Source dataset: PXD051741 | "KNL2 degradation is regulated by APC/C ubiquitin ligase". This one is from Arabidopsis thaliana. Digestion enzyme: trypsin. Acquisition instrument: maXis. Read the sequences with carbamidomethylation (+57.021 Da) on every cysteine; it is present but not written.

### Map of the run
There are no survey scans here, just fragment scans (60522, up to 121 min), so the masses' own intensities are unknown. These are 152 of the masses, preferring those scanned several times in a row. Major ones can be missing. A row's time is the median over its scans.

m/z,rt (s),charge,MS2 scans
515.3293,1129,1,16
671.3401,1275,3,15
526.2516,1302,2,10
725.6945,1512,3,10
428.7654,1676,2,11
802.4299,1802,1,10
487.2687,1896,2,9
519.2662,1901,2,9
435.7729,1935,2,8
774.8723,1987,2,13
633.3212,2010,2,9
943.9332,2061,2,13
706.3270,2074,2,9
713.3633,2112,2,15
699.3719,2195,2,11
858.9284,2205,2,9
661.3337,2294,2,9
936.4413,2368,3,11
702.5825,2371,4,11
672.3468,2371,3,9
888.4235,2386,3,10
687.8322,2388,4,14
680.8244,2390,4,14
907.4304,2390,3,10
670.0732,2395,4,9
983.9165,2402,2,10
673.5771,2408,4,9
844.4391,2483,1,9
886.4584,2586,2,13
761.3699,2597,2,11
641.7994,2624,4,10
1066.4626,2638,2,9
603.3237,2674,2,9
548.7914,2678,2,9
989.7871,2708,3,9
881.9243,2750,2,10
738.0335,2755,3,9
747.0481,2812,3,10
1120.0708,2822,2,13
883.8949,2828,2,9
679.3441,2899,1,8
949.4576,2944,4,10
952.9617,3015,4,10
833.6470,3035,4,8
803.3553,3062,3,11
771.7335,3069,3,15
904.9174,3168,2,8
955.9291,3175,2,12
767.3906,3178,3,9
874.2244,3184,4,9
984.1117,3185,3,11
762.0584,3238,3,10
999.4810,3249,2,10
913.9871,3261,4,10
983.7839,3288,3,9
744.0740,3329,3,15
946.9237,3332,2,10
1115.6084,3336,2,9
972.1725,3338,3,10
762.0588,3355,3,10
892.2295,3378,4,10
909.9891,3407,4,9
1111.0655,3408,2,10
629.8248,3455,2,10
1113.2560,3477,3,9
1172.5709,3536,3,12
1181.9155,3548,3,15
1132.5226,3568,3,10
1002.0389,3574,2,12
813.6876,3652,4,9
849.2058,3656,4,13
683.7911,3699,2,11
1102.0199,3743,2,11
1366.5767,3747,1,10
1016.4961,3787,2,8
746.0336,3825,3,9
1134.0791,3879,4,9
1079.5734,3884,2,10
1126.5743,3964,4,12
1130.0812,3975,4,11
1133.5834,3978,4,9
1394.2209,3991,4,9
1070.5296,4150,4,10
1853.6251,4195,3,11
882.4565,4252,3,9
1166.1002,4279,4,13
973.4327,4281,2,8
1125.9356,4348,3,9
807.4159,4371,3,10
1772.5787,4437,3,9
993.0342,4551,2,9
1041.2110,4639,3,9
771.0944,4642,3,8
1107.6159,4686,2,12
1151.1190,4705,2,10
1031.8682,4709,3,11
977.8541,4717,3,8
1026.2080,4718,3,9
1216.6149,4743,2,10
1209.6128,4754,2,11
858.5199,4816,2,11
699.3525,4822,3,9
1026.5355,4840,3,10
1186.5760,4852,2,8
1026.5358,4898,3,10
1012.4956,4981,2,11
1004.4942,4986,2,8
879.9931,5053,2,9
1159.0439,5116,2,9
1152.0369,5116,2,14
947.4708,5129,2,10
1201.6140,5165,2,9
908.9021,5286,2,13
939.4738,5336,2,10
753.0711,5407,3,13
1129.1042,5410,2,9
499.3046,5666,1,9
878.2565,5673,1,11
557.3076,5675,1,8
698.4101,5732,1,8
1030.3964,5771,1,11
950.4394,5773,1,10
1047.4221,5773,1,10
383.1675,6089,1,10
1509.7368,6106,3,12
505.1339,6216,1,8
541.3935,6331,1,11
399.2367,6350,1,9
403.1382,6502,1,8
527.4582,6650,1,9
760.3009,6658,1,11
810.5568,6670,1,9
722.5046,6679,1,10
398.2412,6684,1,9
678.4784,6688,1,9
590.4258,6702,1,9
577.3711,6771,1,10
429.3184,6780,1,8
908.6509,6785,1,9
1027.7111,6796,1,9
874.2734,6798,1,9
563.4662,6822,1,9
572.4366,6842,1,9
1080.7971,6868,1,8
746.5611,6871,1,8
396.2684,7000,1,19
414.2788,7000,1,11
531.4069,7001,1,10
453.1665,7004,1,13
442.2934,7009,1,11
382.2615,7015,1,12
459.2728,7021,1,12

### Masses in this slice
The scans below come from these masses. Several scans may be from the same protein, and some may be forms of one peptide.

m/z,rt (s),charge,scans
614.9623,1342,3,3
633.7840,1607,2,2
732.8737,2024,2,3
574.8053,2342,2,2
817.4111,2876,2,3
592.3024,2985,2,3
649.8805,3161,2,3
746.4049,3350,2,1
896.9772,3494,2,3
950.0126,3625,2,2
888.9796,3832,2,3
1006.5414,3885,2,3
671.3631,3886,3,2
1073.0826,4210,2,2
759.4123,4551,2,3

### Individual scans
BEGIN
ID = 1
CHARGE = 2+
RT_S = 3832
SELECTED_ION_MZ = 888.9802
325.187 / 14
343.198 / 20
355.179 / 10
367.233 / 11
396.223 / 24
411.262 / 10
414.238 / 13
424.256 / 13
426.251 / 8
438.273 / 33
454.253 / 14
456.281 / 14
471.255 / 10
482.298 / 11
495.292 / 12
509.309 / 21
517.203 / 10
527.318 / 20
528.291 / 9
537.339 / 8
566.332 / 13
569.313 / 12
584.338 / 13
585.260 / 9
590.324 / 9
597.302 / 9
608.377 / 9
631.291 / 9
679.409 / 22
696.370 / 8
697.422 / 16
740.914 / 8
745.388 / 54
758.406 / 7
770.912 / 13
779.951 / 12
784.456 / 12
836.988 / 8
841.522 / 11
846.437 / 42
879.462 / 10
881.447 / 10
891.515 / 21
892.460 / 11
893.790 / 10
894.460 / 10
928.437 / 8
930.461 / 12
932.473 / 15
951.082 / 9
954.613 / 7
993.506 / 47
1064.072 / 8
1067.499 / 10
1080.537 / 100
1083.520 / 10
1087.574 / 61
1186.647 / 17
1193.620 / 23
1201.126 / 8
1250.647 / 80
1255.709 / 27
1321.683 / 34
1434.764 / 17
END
Possible identities:
* AASILAGLSFTPEMQLK (prob. 99%)
Marked peaks:
b4-H2O	325.187
b4	343.198
b5-H2O	438.273
b5	456.281
b6-H2O	509.309
b6	527.318
b7-H2O	566.332
b7	584.338
b8-H2O	679.409
b8	697.422
y6	745.388
b9	784.456
y7	846.437
y8	993.506
y9	1080.537
y10	1193.620
y11	1250.647
y12	1321.683
y13	1434.764

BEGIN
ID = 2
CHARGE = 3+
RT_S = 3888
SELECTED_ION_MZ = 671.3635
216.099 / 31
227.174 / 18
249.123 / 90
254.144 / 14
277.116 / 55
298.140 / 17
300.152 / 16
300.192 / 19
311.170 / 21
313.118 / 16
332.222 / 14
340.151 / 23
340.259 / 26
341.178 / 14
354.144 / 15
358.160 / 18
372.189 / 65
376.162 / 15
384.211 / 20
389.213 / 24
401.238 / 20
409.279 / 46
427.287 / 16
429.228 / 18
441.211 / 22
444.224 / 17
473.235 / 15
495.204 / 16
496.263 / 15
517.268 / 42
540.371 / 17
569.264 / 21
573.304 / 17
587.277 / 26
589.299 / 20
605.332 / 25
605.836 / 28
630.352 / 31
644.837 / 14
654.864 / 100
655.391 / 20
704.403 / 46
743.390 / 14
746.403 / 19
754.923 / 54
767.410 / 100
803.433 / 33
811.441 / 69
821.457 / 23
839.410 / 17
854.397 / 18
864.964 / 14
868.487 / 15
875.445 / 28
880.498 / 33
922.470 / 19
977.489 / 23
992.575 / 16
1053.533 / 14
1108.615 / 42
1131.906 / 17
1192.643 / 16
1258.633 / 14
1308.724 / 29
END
Possible identities:
* EFLNTVVTDIIHLQNQK (prob. 99%)
Marked peaks:
internal NT	216.099
internal II	227.174
a2	249.123
b2	277.116
internal TVV	300.192
b3-H2O	372.189
y6^2+	384.211
y3	389.213
internal TVVT	401.238
y4	517.268
b5-H2O	587.277
y10^2+	605.332
y10^2+ isotope	605.836
y5	630.352
y11^2+	654.864
y12^2+	704.403
y13-NH3^2+	746.403
y13^2+	754.923
y6	767.410
b7	803.433
y15^2+	868.487
y7	880.498
y9	1108.615
y11	1308.724

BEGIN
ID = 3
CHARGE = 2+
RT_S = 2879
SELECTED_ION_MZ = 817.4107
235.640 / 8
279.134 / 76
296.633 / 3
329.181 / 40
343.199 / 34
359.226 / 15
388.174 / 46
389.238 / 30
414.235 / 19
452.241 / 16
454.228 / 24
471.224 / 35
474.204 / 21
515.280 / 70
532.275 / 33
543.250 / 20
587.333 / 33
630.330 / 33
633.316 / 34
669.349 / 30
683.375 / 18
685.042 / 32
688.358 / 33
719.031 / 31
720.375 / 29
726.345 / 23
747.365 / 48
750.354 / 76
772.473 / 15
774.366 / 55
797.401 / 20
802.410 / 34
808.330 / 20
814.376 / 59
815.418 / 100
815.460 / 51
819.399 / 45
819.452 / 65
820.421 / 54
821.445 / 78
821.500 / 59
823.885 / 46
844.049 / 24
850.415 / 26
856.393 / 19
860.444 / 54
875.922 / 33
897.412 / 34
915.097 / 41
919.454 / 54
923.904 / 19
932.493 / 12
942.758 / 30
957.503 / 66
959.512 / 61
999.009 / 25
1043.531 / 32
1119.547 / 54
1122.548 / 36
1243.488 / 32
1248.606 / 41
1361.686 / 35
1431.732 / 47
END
Possible identities:
* TTALQCVLNTDIER (prob. 99%)
Marked peaks:
b5	515.280
y4	532.275
y5	633.316
y6	747.365
y7	860.444
y8	959.512
y9	1119.547
y12	1431.732

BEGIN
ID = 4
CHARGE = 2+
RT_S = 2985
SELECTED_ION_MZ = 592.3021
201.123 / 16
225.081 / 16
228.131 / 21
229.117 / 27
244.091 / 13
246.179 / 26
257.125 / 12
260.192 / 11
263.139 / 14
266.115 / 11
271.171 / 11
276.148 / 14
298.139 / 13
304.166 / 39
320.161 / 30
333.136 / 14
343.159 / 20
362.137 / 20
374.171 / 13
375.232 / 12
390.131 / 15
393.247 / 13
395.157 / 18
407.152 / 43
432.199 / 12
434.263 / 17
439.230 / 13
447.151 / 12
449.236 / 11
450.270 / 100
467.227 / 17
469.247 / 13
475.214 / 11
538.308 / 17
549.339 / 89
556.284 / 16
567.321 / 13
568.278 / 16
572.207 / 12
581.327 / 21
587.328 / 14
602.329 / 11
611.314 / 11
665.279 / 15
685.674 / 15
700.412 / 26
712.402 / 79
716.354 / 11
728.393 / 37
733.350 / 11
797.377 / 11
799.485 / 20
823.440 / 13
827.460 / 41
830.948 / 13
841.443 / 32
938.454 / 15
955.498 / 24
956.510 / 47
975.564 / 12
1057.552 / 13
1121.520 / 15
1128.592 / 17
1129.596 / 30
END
Possible identities:
* DLNEYVGFVK (prob. 99%)
Marked peaks:
a2	201.123
b2	229.117
y2	246.179
internal VGF	304.166
internal YVG	320.161
b3	343.159
y3	393.247
internal NEY	407.152
y4	450.270
internal YVGF	467.227
y8-H2O^2+	469.247
y5	549.339
y6	712.402
y7-H2O	823.440
y7	841.443
y8-NH3	938.454
y8	955.498

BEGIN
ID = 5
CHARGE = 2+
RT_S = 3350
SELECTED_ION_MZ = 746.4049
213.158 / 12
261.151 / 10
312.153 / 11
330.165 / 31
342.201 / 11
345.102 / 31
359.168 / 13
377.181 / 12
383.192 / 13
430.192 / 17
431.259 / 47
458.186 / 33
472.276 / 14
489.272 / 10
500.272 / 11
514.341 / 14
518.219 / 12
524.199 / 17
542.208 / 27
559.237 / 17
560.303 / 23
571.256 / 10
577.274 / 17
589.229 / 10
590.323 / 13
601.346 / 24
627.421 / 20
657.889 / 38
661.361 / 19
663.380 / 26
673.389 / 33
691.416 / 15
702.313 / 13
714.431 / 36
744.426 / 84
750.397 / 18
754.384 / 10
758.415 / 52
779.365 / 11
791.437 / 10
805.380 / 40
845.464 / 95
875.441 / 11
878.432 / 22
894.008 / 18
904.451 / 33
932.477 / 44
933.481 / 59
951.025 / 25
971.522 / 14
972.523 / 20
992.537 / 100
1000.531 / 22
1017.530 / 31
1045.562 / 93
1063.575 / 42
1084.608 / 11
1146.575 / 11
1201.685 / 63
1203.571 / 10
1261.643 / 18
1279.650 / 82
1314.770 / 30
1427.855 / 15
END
Possible identities:
* VLESAFTALEGLNK (prob. 99%)
Marked peaks:
b2	213.158
y2	261.151
internal LES-H2O	312.153
internal LES	330.165
b3	342.201
y4	431.259
a5	472.276
b5	500.272
y5	560.303
y6	673.389
y7	744.426
y8	845.464
y9	992.537
y10-H2O	1045.562
y10	1063.575
y12-H2O	1261.643
y12	1279.650

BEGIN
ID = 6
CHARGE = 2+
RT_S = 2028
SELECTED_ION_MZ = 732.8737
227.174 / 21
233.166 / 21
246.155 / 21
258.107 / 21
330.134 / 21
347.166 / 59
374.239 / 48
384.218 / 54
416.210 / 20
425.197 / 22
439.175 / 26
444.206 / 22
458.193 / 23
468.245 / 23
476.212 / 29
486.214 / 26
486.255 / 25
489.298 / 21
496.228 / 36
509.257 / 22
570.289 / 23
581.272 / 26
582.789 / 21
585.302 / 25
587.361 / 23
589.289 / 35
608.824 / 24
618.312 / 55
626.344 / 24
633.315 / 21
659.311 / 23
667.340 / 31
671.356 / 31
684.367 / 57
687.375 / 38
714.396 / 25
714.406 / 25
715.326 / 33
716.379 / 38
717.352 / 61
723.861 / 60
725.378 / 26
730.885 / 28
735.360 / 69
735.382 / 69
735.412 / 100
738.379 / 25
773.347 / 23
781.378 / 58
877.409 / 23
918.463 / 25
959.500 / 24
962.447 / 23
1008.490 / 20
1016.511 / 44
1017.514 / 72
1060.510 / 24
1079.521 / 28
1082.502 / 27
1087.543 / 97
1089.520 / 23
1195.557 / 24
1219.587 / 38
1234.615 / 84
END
Possible identities:
* RLDAIDAYTAEAR (prob. 90%)
Marked peaks:
y2	246.155
y6-NH3^2+	347.166
b6-NH3	667.340
b6	684.367
precursor-H2O^2+	723.861
b7-NH3	738.379
y7	781.378
b8	918.463
y11	1195.557
b11	1219.587

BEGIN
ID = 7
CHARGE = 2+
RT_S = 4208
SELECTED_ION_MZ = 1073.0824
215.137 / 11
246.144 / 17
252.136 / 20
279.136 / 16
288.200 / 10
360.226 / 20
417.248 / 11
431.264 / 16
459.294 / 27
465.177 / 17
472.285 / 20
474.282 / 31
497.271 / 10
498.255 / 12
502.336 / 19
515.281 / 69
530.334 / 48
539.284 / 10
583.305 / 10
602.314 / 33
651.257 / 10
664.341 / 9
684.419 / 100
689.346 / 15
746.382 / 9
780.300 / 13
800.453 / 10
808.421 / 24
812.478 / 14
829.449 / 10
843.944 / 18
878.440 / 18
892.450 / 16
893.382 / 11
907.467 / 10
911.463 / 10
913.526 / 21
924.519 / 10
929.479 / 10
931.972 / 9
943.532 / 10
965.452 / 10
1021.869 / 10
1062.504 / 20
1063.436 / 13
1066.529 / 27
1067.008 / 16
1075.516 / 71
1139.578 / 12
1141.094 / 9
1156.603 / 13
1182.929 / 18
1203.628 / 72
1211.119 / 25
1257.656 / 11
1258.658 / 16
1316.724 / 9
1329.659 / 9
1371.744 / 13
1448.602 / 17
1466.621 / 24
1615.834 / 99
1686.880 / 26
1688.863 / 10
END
Possible identities:
* VFIVAPDSLPTLFEGSPSIR (prob. 90%)
Marked peaks:
y2	288.200
b3	360.226
internal FIVA	431.264
b4	459.294
y4	472.285
a5	502.336
b5	530.334
y11^2+	602.314
y15^2+	808.421
b8	829.449
y16^2+	843.944
y8	892.450
b9-H2O	924.519
y11	1203.628
y12	1316.724
y15	1615.834
y16	1686.880

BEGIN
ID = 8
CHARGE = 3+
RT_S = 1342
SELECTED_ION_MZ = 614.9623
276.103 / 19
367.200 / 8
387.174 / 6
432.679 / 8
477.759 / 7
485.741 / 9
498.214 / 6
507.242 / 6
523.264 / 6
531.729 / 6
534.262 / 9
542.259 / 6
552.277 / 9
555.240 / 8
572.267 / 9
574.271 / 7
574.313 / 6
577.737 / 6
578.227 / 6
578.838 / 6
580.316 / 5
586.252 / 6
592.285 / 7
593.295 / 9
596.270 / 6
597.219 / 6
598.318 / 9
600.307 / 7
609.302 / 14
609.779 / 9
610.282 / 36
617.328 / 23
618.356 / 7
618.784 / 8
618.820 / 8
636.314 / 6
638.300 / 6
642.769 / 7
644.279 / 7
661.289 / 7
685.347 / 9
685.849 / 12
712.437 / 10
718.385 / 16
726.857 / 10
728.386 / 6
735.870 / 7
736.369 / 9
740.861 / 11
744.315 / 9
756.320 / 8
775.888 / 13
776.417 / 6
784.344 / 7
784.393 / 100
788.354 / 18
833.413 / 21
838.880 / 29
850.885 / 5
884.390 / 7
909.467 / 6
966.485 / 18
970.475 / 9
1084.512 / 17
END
Possible identities:
* AGM[Oxidation]PTVSVNHDTGGGSAIR (prob. 99%)
Marked peaks:
b3	276.103
y10^2+	485.741
y16^3+	523.264
y12^2+	592.285
internal PTVSVN	598.318
y7-NH3	600.307
y7	617.328
y14^2+	685.347
y14^2+ isotope	685.849
y8	718.385
y15-H2O^2+	726.857
y15^2+	735.870
y15^2+ isotope	736.369
y16-NH3^2+	775.888
y16^2+	784.393
y9	833.413
y10	970.475
y11	1084.512

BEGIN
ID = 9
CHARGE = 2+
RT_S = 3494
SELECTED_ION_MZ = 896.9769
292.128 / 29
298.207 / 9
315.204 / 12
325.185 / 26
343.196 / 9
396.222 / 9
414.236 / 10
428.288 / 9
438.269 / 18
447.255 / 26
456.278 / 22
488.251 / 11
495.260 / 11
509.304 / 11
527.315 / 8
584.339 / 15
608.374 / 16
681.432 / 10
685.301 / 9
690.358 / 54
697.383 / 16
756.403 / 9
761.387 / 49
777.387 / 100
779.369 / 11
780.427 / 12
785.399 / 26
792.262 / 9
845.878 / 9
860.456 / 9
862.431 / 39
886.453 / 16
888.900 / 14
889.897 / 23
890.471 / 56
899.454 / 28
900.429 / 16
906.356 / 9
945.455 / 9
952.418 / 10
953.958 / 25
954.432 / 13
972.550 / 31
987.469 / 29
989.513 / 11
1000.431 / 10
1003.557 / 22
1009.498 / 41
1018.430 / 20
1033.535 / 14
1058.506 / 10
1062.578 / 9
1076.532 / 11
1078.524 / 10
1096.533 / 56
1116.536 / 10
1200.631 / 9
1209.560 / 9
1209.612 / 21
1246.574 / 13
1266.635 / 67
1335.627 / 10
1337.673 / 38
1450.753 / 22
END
Compared with scan 1, this peptide measures about 15.99 Da heavier. The peaks in common include that scan's b4, b5, b6 and b7. Moved by the same mass: scan 1's y6 to 761.387, y7 to 862.431, y8 to 1009.498, y9 to 1096.533, y10 to 1209.612.
Possible identities:
* AASILAGLSFTPEM[Oxidation]QLK (prob. 99%)
Marked peaks:
b4-H2O	325.185
b4	343.196
a5	428.288
b5-H2O	438.269
b5	456.278
b6-H2O	509.304
b6	527.315
b7	584.339
y6-CH4SO	697.383
y6	761.387
y7	862.431
y8	1009.498
y9-H2O	1078.524
y9	1096.533
y10	1209.612
y11	1266.635
y12	1337.673
y13	1450.753

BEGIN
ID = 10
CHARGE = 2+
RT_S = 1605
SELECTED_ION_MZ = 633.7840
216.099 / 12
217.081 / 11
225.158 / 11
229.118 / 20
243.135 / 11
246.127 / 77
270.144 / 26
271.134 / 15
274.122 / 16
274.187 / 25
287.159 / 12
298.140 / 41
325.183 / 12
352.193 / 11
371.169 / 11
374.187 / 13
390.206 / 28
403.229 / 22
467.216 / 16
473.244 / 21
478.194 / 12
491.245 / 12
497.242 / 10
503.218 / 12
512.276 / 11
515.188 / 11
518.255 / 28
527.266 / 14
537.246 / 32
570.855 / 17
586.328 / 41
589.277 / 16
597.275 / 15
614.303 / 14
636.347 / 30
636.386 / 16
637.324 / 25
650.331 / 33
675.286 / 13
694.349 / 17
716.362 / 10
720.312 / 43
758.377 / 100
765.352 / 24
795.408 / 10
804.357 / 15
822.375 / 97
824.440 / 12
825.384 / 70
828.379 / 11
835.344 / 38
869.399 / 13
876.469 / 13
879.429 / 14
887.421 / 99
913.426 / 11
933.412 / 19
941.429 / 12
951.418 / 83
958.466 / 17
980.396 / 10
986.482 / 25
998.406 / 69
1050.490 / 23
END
Possible identities:
* DTVEGDLM[Oxidation]SQR (prob. 99%)
Marked peaks:
b2	217.081
b3-H2O	298.140
y3	390.206
y8-H2O^2+	467.216
y4-CH4SO	473.244
y4	537.246
y5-CH4SO	586.328
y5	650.331
y7-CH4SO	758.377
y6	765.352
y7-H2O	804.357
y7	822.375
y8-CH4SO	887.421
y8-H2O	933.412
y8	951.418
y9-CH4SO	986.482
y9	1050.490

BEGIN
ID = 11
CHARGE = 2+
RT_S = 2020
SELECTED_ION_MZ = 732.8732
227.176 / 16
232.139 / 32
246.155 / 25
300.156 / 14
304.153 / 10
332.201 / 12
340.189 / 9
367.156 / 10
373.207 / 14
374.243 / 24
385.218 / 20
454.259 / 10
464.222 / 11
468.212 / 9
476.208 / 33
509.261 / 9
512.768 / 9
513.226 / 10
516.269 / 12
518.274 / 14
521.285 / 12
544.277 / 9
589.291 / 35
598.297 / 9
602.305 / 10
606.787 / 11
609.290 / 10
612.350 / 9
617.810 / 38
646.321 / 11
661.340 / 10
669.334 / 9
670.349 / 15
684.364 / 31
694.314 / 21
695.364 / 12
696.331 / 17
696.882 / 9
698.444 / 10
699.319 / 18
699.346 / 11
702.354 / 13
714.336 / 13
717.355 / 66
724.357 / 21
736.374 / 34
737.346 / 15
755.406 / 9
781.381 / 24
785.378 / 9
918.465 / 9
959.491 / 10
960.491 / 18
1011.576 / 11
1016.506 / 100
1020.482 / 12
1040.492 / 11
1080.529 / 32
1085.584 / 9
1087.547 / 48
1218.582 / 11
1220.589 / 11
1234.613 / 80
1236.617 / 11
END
The same precursor as scan 6 and at about the same time. Shared peaks include that scan's b6, b8, y2 and y7.
Possible identities:
* RLDAIDAYTAEAR (prob. 90%)
Marked peaks:
y2	246.155
b3	385.218
b6	684.364
precursor-NH3^2+	724.357
b7	755.406
y7	781.381
b8	918.465
y10	1080.529

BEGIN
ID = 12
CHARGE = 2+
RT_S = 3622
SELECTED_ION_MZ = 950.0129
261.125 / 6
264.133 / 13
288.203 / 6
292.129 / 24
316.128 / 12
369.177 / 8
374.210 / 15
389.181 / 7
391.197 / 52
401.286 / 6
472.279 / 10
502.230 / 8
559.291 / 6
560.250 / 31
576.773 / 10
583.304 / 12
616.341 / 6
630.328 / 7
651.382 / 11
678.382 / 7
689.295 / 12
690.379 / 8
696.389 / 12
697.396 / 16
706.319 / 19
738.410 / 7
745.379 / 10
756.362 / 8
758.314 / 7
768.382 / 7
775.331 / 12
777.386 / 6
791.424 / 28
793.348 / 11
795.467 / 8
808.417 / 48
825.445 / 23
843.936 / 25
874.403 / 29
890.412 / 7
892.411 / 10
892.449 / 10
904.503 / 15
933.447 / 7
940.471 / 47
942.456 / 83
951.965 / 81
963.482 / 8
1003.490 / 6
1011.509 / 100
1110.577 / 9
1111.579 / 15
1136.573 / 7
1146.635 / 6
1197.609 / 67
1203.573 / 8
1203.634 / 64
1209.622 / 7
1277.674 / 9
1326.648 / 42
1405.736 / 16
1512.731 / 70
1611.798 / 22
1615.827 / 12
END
Relative to scan 7, this peptide measures about 246.14 Da lighter. Shared peaks include scan 7's y2, y8, y11, y15, y15^2+ and y16^2+. Shifted by that mass: that scan's b8 to 583.304 (b6 here).
Possible identities:
* IVAPDSLPTLFEGSPSIR (prob. 99%)
Marked peaks:
y2	288.203
b6	583.304
y6	616.341
b7-H2O	678.382
b7	696.389
y7	745.379
y15^2+	808.417
y16^2+	843.936
y8	892.449
y11	1203.634
y15	1615.827

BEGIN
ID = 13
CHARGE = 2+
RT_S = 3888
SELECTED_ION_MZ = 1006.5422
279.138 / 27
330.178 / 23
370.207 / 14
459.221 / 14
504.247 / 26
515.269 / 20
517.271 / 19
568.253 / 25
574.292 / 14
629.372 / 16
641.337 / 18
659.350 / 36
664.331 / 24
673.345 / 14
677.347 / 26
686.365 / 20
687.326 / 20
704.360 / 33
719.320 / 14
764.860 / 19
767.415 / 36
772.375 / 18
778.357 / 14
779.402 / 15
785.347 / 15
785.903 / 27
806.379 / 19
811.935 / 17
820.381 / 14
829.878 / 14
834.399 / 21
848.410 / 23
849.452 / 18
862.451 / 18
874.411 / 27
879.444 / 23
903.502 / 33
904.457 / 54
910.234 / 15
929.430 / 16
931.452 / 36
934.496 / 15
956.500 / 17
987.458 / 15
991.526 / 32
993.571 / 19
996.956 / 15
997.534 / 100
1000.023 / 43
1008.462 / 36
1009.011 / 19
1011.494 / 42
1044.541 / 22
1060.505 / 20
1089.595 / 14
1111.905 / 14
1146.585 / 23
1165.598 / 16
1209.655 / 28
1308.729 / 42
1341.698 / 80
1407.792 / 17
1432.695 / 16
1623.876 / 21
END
The same neutral mass as scan 2, in a different charge state and at about the same time. The peaks in common include scan 2's y4, y6 and y11.
Possible identities:
* EFLNTVVTDIIHLQNQK (prob. 99%)
Marked peaks:
b4	504.247
y4	517.271
b6-NH3	687.326
b6	704.360
y6	767.415
y14^2+	811.935
y8	993.571
precursor-H2O^2+	997.534
y10	1209.655
y11	1308.729
y12	1407.792
b14	1623.876

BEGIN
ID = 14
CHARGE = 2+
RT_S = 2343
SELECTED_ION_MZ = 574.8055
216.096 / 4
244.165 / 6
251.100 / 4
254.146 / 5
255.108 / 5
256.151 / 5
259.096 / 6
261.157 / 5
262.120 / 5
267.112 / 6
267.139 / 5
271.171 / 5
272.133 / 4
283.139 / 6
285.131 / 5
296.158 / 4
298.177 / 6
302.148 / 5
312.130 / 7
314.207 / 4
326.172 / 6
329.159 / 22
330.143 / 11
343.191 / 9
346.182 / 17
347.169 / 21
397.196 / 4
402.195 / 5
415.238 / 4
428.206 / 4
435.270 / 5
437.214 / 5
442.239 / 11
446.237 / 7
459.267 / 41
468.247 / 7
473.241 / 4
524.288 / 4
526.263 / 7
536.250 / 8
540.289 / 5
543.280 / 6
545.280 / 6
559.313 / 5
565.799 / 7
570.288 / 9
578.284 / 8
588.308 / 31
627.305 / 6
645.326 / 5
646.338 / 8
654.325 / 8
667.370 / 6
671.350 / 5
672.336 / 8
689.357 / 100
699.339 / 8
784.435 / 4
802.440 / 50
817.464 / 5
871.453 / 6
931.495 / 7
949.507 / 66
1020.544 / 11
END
Possible identities:
* QAFLTELGNR (prob. 99%)
Marked peaks:
internal FL	261.157
y2-NH3	272.133
b3-H2O	329.159
b3-NH3	330.143
y3	346.182
b3	347.169
b4-H2O	442.239
y4	459.267
precursor-H2O^2+	565.799
y5	588.308
y6-H2O	671.350
b6-H2O	672.336
y6	689.357
y7-H2O	784.435
y7	802.440
y8-H2O	931.495
y8	949.507
y9	1020.544

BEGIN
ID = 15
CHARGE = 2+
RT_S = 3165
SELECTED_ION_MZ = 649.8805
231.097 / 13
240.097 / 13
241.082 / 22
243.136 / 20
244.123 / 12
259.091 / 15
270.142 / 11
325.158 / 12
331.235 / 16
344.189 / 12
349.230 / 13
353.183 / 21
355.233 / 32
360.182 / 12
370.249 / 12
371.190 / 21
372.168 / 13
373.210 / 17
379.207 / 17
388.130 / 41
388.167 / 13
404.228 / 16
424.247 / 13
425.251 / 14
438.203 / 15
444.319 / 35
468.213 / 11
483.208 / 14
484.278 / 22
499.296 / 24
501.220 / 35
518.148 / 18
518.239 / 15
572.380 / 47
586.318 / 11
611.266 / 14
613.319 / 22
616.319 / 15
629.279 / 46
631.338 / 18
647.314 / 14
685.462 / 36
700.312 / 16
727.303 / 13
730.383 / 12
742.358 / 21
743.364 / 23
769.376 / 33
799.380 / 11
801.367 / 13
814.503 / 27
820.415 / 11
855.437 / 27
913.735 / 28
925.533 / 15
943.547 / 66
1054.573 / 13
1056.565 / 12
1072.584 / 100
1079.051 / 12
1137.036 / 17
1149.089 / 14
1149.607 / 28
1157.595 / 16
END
Possible identities:
* LLEEEIQILAK (prob. 99%)
Marked peaks:
y3	331.235
internal EIQ-H2O	353.183
internal IQI	355.233
internal EIQ	371.190
y4	444.319
internal EIQI	484.278
internal LEEE	501.220
y5	572.380
y6	685.462
y7	814.503
b7	855.437
y8-H2O	925.533
y8	943.547
y9-H2O	1054.573
y9	1072.584

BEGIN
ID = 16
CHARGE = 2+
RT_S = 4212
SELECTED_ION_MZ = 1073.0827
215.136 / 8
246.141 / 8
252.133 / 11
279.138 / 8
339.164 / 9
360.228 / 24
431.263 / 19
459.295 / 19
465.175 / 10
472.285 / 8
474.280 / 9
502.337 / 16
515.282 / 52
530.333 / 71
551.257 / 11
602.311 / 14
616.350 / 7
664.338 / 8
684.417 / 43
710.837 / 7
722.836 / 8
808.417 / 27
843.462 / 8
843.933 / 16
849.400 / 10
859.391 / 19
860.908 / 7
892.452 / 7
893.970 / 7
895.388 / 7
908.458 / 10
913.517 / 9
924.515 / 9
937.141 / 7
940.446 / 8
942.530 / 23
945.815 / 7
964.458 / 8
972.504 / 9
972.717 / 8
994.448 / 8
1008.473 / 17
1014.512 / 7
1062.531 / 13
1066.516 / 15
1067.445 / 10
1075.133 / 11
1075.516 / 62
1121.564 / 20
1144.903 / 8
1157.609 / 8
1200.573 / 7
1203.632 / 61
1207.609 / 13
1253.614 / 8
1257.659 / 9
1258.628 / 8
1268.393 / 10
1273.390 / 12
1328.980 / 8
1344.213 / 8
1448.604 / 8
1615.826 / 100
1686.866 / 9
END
Same precursor as scan 7 and at about the same time. Recurring here: that scan's y4, y8, y11, y11^2+, y15, y15^2+, y16 and y16^2+.
Possible identities:
* VFIVAPDSLPTLFEGSPSIR (prob. 90%)
Marked peaks:
b3	360.228
internal FIVA	431.263
b4	459.295
y4	472.285
a5	502.337
b5	530.333
y11^2+	602.311
y15^2+	808.417
y16^2+	843.933
y8	892.452
b9-H2O	924.515
b9	942.530
y11	1203.632
y15	1615.826
y16	1686.866

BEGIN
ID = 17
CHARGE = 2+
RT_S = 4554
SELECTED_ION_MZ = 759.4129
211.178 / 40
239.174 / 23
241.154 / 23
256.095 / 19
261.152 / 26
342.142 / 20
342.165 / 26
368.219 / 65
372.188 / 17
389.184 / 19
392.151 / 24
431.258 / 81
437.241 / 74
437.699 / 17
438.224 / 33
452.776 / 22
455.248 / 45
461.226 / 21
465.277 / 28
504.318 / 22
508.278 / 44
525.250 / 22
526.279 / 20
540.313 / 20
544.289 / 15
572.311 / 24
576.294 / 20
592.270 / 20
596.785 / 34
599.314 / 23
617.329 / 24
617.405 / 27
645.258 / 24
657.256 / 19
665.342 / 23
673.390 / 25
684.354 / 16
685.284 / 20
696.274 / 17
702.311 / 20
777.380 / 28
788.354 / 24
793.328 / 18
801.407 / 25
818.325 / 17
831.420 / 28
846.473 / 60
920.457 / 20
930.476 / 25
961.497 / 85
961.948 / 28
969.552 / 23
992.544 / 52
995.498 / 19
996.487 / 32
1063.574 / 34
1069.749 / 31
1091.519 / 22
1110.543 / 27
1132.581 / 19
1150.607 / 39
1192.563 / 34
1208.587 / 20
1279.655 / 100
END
Compared with scan 5, this peptide measures about 26.02 Da heavier. Recurring here: scan 5's y2, y4, y6, y9, y10 and y12. Moved by the same mass: scan 5's b2 to 239.174, b3 to 368.219, b5 to 526.279.
Possible identities:
* [Delta:H(2)C(2)]-VLESAFTALEGLNK (prob. 90%)
Marked peaks:
a2	211.178
b2	239.174
y2	261.152
b3	368.219
y4	431.258
b4-H2O	437.241
b4	455.248
b5-H2O	508.278
b5	526.279
y6	673.390
y9	992.544
y10	1063.574
y11-H2O	1132.581
y11	1150.607
y12	1279.655

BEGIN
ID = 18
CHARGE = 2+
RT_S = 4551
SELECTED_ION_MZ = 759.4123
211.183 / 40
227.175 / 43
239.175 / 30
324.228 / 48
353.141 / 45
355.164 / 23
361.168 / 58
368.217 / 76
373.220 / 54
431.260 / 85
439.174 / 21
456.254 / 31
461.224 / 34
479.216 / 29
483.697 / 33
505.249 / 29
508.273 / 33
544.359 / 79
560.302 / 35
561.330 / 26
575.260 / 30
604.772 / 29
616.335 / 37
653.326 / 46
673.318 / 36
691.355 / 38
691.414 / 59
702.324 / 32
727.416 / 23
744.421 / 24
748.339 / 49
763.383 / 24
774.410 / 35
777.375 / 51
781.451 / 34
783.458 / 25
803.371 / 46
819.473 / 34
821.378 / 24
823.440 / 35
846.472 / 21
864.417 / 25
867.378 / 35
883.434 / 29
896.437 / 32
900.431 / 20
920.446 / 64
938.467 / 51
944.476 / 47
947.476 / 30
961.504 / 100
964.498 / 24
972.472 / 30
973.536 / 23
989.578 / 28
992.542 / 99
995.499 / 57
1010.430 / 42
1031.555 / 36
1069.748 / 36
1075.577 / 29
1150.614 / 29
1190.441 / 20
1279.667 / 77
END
Possible identities:
* [Delta:H(2)C(2)]-VLESAFTALEGLNK (prob. 40%)
* something unlisted (prob. 60%)
Marked peaks:
a2	211.183
b2	239.175
b3	368.217
y4	431.260
b5-H2O	508.273
y5	560.302
y7	744.421
b7	774.410
y9	992.542
y11	1150.614
y12	1279.667

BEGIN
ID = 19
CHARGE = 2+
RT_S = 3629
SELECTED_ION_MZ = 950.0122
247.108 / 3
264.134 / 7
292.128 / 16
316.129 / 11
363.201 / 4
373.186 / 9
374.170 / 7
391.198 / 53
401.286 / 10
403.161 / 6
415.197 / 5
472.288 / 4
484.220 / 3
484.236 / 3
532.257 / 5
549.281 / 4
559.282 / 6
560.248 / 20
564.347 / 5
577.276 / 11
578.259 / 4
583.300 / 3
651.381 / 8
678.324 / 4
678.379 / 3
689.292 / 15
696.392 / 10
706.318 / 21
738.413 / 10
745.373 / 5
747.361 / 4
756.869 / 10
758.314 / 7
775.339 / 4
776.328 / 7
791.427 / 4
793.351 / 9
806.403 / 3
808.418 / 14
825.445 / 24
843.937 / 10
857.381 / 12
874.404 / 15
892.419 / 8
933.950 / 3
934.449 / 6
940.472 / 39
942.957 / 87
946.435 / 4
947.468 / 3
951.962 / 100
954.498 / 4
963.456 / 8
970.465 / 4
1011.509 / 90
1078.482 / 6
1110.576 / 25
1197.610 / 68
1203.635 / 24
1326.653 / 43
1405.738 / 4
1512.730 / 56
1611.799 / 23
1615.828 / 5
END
The same precursor as scan 12 and at about the same time. Shared peaks include scan 12's b6, b7, y7, y11, y15, y15^2+ and y16^2+.
Possible identities:
* IVAPDSLPTLFEGSPSIR (prob. 65%)
* something unlisted (prob. 35%)
Marked peaks:
y4	472.288
b6	583.300
b7-H2O	678.379
b7	696.392
y7	745.373
y15^2+	808.418
y16^2+	843.937
y11	1203.635
y15	1615.828

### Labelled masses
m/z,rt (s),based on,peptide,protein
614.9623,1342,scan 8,AGM[Oxidation]PTVSVNHDTGGGSAIR,ABCF3
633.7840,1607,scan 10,DTVEGDLM[Oxidation]SQR,ABCF3
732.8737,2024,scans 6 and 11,RLDAIDAYTAEAR,ABCF3
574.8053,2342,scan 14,QAFLTELGNR,SEC10b (or a close relative)
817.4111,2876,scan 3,TTALQCVLNTDIER,ABCF3
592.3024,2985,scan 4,DLNEYVGFVK,SEC10b (or a close relative)
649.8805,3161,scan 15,LLEEEIQILAK,ABCF3
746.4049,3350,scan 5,VLESAFTALEGLNK,SEC10b (or a close relative)
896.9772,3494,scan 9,AASILAGLSFTPEM[Oxidation]QLK,ABCF3
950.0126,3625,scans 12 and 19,IVAPDSLPTLFEGSPSIR,SEC10b (or a close relative)
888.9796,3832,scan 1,AASILAGLSFTPEMQLK,ABCF3
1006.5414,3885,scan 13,EFLNTVVTDIIHLQNQK,ABCF3
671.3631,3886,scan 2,EFLNTVVTDIIHLQNQK,ABCF3
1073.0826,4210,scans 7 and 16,VFIVAPDSLPTLFEGSPSIR,SEC10b (or a close relative)
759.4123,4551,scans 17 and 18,[Delta:H(2)C(2)]-VLESAFTALEGLNK,SEC10b (or a close relative)

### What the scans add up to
- Scans 1, 2, 3, 6, 8, 9, 10, 11, 13 and 15: 7 peptides of ABC transporter F family member 3 (ABCF3, Q8H0V6). These scans cover residues 155-173, 246-259, 262-272, 289-299, 306-335 and 397-413 of its 715 residues.
- Scans 4, 5, 7, 12, 14, 16 and 17: 5 peptides of Exocyst complex component SEC10b (SEC10b, X5JB51). These scans cover residues 703-726, 751-760 and 780-799 of its 829 residues. Each could also come from a close relative. Scans 18 and 19 may belong here too.